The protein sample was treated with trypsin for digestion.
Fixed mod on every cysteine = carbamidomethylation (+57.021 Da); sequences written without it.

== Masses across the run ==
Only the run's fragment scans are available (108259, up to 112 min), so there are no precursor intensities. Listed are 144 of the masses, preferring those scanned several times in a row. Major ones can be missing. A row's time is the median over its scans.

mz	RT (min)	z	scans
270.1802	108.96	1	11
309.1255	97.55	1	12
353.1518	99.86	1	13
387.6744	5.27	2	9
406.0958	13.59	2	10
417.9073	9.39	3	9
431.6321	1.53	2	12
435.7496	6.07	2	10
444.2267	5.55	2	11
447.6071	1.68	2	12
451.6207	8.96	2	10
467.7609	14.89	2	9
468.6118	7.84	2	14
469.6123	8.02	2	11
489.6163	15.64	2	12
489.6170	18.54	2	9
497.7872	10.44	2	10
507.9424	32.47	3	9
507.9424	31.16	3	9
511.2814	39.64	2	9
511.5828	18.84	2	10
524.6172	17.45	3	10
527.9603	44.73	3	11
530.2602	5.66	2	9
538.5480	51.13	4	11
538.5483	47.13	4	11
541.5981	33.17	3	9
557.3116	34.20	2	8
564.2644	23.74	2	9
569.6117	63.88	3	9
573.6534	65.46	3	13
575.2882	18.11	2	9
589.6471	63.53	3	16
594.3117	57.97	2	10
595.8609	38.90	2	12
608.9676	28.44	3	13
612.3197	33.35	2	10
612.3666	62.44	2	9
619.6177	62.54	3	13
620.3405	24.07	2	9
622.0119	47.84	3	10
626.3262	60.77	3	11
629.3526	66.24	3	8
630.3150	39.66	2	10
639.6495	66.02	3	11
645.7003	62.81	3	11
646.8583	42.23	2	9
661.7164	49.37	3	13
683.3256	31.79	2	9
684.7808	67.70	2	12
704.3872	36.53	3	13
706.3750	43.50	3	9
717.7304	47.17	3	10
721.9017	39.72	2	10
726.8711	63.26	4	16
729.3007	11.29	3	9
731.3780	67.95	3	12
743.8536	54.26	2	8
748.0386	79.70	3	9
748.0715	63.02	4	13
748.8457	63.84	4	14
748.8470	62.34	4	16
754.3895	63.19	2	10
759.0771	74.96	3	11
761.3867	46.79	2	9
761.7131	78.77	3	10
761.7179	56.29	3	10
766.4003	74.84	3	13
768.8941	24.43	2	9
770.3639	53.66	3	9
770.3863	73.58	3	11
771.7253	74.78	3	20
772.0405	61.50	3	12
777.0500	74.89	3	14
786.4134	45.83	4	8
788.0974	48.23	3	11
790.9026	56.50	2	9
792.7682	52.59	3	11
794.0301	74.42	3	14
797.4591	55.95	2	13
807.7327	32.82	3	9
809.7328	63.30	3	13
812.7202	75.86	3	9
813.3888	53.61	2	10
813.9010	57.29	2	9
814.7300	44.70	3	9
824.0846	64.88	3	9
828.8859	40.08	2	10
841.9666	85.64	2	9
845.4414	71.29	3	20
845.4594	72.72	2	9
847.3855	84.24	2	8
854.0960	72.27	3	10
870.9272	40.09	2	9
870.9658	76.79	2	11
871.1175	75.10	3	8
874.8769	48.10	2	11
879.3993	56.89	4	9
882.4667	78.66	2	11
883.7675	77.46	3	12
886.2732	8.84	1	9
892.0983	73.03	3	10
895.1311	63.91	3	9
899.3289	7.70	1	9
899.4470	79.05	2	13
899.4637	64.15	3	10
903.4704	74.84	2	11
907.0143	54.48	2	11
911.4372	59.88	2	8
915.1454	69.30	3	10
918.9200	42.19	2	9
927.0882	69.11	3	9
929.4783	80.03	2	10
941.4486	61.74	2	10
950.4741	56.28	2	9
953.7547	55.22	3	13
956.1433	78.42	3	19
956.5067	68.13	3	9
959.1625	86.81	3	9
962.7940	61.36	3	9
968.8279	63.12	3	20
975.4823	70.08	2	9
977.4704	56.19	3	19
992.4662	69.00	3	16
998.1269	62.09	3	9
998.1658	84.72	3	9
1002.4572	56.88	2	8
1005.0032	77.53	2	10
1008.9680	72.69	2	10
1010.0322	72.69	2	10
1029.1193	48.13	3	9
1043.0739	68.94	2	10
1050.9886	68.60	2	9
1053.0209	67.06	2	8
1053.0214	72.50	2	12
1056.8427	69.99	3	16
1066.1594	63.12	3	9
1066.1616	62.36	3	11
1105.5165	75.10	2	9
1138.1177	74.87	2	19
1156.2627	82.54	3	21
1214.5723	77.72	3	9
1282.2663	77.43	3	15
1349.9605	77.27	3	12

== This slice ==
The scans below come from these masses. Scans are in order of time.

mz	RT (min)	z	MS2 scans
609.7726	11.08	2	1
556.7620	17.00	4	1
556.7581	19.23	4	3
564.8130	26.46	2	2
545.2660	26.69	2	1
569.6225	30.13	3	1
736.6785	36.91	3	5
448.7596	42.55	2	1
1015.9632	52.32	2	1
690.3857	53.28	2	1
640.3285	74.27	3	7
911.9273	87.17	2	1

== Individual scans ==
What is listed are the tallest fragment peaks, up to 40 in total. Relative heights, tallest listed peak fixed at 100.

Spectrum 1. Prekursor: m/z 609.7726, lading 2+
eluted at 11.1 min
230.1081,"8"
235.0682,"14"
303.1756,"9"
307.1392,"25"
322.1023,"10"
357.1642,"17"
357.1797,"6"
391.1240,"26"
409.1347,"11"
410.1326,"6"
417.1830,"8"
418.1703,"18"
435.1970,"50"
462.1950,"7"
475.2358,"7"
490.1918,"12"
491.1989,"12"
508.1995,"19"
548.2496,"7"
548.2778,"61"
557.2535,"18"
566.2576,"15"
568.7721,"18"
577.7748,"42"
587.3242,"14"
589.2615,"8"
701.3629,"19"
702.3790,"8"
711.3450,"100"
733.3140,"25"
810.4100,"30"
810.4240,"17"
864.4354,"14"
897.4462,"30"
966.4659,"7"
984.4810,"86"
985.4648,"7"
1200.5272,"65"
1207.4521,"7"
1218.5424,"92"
Call: SM[+15.9949]SSVYLQCK
Estimated probability: 99%
Peak labels:
235.0682 → b2
307.1392 → y2
322.1023 → b3
391.1240 → b4-H2O
409.1347 → b4
418.1703 → y3-NH3
435.1970 → y3
490.1918 → b5-H2O
508.1995 → b5
548.2778 → y4
557.2535 → y9-H2O²⁺
566.2576 → y9²⁺
577.7748 → p-CH4SO²⁺
711.3450 → y5
810.4240 → y6
897.4462 → y7
966.4659 → y8-H2O
984.4810 → y8
1218.5424 → p

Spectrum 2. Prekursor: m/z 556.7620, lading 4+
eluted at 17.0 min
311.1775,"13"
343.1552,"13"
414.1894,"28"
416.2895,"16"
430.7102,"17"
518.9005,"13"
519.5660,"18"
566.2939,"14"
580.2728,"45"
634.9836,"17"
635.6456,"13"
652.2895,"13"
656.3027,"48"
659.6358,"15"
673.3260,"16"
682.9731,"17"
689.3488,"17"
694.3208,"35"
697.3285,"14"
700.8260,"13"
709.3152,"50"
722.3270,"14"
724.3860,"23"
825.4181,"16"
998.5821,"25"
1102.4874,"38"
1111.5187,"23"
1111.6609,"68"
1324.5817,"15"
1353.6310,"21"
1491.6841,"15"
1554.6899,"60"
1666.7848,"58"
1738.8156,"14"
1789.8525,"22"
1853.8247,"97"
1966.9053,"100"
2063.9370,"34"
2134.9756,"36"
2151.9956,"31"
Call: AADLDAIHDTVHEM[+15.9949]AKDEAR
Estimated probability: 90%
Peak labels:
518.9005 → y13³⁺
580.2728 → y15³⁺
656.3027 → y17³⁺
689.3488 → y6
709.3152 → y12²⁺
1102.4874 → y9
1353.6310 → y12-CH4SO
1554.6899 → y13
1738.8156 → y15
1853.8247 → y16
1966.9053 → y17
2063.9370 → y18-H2O
2134.9756 → y19-H2O

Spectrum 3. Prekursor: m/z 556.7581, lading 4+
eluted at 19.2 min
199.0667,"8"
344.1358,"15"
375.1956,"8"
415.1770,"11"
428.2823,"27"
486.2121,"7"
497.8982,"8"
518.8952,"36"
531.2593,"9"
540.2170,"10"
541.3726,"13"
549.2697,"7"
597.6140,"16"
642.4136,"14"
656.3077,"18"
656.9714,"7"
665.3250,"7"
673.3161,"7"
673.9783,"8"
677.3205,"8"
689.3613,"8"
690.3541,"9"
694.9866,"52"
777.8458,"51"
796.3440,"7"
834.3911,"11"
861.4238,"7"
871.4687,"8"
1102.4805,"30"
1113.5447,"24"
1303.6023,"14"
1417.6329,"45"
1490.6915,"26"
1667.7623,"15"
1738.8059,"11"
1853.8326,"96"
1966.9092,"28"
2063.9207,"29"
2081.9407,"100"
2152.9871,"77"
The same precursor as scan 2, but 2 min later. Recurring here: scan 2's y6, y9, y13³⁺, y15, y16, y17 and y17³⁺.
Call: AADLDAIHDTVHEM[+15.9949]AKDEAR
Estimated probability: 99%
Peak labels:
375.1956 → y3
415.1770 → int. ADLD
486.2121 → b5
518.8952 → y13³⁺
656.3077 → y17³⁺
689.3613 → y6
777.8458 → y13²⁺
834.3911 → y14²⁺
1102.4805 → y9
1417.6329 → y12
1490.6915 → y13-CH4SO
1667.7623 → y14
1738.8059 → y15
1853.8326 → y16
1966.9092 → y17
2063.9207 → y18-H2O
2081.9407 → y18
2152.9871 → y19

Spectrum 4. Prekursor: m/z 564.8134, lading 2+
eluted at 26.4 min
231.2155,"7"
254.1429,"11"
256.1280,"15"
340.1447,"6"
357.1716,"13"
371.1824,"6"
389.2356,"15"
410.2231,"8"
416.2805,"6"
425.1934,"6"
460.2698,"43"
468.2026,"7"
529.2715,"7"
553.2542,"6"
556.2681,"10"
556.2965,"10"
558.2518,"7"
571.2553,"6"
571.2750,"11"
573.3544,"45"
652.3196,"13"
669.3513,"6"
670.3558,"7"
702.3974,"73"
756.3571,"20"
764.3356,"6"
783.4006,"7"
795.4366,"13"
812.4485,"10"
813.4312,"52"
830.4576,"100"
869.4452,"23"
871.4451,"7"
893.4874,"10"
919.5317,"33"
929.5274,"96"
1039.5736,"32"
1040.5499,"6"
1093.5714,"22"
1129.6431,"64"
Call: AQVQEIAELK
Estimated probability: 99%
Peak labels:
357.1716 → int. VQE
389.2356 → y3
460.2698 → y4
556.2681 → b5
556.2965 → p-NH3²⁺
573.3544 → y5
652.3196 → b6-NH3
669.3513 → b6
702.3974 → y6
812.4485 → y7-H2O
813.4312 → y7-NH3
830.4576 → y7
869.4452 → b8
929.5274 → y8
1039.5736 → y9-H2O
1040.5499 → y9-NH3

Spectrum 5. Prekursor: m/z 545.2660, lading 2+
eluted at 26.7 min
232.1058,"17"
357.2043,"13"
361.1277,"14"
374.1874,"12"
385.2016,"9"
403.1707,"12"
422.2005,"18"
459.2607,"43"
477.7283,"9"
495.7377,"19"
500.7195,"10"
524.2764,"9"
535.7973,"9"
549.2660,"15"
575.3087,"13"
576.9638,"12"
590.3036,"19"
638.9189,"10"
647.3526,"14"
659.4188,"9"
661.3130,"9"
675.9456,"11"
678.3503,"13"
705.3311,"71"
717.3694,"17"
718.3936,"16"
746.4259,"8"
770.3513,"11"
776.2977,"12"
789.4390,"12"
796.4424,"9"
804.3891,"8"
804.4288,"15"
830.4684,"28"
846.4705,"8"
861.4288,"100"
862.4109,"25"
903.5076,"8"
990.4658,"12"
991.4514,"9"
Call: VEGVDMNGLR
Estimated probability: 99%
Peak labels:
385.2016 → b4
422.2005 → y8-H2O²⁺
459.2607 → y4
495.7377 → y9²⁺
590.3036 → y5
705.3311 → y6
804.3891 → y7
861.4288 → y8
990.4658 → y9

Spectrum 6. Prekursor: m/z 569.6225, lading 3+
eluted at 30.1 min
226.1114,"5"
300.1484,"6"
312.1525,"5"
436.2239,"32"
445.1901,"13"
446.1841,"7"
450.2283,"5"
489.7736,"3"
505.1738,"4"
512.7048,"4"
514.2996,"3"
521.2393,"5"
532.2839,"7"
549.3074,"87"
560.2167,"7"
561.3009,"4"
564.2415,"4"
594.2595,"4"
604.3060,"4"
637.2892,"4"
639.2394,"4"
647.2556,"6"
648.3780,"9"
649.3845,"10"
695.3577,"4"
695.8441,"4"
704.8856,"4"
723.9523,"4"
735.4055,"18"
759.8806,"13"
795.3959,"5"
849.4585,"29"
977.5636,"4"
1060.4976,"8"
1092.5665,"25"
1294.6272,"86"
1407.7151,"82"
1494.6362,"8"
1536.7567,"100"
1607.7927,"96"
Call: VAEISDDKNSVIFNR
Estimated probability: 99%
Peak labels:
300.1484 → b3
436.2239 → y3
445.1901 → int. EISD
446.1841 → int. SDDK
521.2393 → b10-H2O²⁺
532.2839 → y4-NH3
549.3074 → y4
604.3060 → y10²⁺
648.3780 → y5
695.3577 → y12-H2O²⁺
695.8441 → y12-NH3²⁺
735.4055 → y6
759.8806 → y13-H2O²⁺
795.3959 → y14-H2O²⁺
849.4585 → y7
977.5636 → y8
1092.5665 → y9
1294.6272 → y11
1407.7151 → y12
1536.7567 → y13
1607.7927 → y14

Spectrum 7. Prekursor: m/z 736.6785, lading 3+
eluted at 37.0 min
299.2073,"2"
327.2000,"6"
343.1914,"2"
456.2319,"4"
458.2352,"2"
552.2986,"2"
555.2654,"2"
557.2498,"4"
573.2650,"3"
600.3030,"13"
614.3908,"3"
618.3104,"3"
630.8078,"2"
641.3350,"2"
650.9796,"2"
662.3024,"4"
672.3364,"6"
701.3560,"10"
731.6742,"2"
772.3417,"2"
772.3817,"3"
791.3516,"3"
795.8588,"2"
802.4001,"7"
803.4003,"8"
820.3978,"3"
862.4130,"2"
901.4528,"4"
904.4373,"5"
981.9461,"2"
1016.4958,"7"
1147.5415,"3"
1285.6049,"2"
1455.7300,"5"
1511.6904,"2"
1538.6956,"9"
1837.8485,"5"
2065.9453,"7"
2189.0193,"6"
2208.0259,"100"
Compared with scan 3, the neutral mass is about 15.99 Da lighter. Moved by the same mass, divided by the ion's charge: that scan's y16 to 1837.8485, y17³⁺ to 650.9796, y18 to 2065.9453.
Call: AADLDAIHDTVHEMAKDEAR
Estimated probability: 90%
Peak labels:
557.2498 → b6
600.3030 → y5-H2O
618.3104 → y5
650.9796 → y17³⁺
672.3364 → y6-NH3
795.8588 → b15²⁺
802.4001 → y7-H2O
820.3978 → y7
981.9461 → b18²⁺
1538.6956 → y13
1837.8485 → y16
2065.9453 → y18
2208.0259 → p
Probable second peptide in the scan: GGVIMDVTTPEQAR (2+), giving b4 327.2000, b6 573.2650, y6 701.3560, y9 1016.4958, y10 1147.5415

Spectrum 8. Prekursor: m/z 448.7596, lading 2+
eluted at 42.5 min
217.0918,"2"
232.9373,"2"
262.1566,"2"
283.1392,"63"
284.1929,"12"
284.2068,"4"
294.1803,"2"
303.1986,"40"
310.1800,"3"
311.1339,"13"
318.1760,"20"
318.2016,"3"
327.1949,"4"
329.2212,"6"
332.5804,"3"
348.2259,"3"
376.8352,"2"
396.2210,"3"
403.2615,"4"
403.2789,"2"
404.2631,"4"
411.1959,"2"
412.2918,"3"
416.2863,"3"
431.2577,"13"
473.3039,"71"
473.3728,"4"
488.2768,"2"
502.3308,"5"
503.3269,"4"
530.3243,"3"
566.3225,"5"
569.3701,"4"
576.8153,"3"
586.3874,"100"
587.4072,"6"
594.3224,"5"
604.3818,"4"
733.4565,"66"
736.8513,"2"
Call: YFIGIVGK
Estimated probability: 99%
Peak labels:
283.1392 → a2
284.1929 → int. IGI
303.1986 → y3
311.1339 → b2
318.1760 → int. FIG
396.2210 → a3
416.2863 → y4
473.3039 → y5
569.3701 → y6-NH3
586.3874 → y6
594.3224 → b5
733.4565 → y7

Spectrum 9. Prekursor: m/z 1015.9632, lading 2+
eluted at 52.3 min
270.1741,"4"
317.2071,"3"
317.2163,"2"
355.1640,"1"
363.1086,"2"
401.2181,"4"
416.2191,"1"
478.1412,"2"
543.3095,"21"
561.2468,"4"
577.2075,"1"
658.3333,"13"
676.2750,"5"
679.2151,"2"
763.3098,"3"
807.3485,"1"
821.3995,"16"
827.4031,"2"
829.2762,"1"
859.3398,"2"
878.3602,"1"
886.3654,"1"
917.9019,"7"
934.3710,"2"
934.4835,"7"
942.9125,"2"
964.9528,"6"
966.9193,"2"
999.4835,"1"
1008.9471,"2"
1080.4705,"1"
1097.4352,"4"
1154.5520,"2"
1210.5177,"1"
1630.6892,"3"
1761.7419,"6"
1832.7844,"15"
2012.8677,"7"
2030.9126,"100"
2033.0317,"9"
Call: VVAMCDSNGYIYDPEGIK
Estimated probability: 99%
Peak labels:
317.2163 → y3
401.2181 → b4
478.1412 → int. AMCD
543.3095 → y5
561.2468 → b5
658.3333 → y6
676.2750 → b6
763.3098 → b7
807.3485 → y14-NH3²⁺
821.3995 → y7
859.3398 → b8-H2O
934.3710 → b9
934.4835 → y8
1097.4352 → b10
1154.5520 → y10
1210.5177 → b11
1630.6892 → y14
1761.7419 → y15
1832.7844 → y16
2030.9126 → p

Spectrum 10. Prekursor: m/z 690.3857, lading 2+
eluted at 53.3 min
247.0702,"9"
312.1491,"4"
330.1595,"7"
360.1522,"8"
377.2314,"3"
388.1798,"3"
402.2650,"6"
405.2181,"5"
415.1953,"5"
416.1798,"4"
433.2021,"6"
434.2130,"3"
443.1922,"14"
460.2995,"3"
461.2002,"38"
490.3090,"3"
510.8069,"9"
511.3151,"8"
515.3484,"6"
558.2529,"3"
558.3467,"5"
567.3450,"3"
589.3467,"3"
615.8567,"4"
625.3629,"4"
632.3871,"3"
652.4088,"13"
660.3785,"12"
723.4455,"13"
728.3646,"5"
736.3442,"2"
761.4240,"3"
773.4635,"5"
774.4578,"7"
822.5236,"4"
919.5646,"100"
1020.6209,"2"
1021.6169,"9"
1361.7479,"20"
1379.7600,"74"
Call: MDLTPVAHLAAIK
Estimated probability: 99%
Peak labels:
247.0702 → b2
312.1491 → int. DLT-H2O
330.1595 → int. DLT
360.1522 → b3
402.2650 → y4
405.2181 → int. PVAH
433.2021 → b8²⁺
443.1922 → b4-H2O
461.2002 → b4
510.8069 → y10²⁺
515.3484 → y5
558.2529 → b5
558.3467 → y11-H2O²⁺
567.3450 → y11²⁺
615.8567 → y12-H2O²⁺
652.4088 → y6
723.4455 → y7
728.3646 → b7
822.5236 → y8
919.5646 → y9
1020.6209 → y10
1379.7600 → p

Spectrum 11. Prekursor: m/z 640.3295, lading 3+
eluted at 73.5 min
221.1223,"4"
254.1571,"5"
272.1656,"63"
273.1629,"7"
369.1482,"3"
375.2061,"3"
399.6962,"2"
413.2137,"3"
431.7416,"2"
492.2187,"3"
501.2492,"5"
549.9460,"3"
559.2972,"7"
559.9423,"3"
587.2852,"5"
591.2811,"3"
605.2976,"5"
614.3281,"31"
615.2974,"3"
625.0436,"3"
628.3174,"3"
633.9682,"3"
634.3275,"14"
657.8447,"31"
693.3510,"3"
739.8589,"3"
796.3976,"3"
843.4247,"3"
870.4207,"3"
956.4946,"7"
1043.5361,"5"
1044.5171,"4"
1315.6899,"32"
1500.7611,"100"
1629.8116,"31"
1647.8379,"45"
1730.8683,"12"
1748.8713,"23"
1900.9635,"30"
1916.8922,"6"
Call: GLTFWSPNVNIFRDPR
Estimated probability: 90%
Peak labels:
254.1571 → y2-H2O
272.1656 → y2
549.9460 → y13³⁺
605.2976 → b5
614.3281 → y10²⁺
634.3275 → p-H2O³⁺
657.8447 → y11²⁺
1500.7611 → y12
1629.8116 → b14-H2O
1730.8683 → y14-H2O
1748.8713 → y14

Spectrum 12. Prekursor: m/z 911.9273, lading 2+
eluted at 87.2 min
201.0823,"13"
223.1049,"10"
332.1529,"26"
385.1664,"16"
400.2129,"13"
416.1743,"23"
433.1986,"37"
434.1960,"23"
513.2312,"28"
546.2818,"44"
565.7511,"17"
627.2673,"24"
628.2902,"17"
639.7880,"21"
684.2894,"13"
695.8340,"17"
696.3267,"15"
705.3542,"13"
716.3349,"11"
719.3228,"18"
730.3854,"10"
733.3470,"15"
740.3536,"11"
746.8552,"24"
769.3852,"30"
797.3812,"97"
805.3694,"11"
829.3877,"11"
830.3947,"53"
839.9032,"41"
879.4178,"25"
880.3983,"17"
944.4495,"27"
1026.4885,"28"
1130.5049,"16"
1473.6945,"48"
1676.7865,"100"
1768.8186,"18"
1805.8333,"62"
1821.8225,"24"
Call: DPATGANGLFGEFLTNAQ
Estimated probability: 99%
Peak labels:
201.0823 → y2-NH3
332.1529 → y3
385.1664 → b4
416.1743 → y4-NH3
433.1986 → y4
513.2312 → b6
546.2818 → y5
627.2673 → b7
684.2894 → b8
797.3812 → b9
805.3694 → y7-NH3
879.4178 → y8
944.4495 → b10
1026.4885 → y9
1130.5049 → b12
1473.6945 → b15-H2O
1676.7865 → b17

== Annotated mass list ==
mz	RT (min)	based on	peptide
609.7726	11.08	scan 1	SM[+15.9949]SSVYLQCK
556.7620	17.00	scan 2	AADLDAIHDTVHEM[+15.9949]AKDEAR
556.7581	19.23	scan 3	AADLDAIHDTVHEM[+15.9949]AKDEAR
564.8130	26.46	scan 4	AQVQEIAELK
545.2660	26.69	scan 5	VEGVDMNGLR
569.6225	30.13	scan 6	VAEISDDKNSVIFNR
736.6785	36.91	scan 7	AADLDAIHDTVHEMAKDEAR
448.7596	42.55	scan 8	YFIGIVGK
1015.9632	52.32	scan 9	VVAMCDSNGYIYDPEGIK
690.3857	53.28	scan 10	MDLTPVAHLAAIK
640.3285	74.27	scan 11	GLTFWSPNVNIFRDPR
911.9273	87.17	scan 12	DPATGANGLFGEFLTNAQ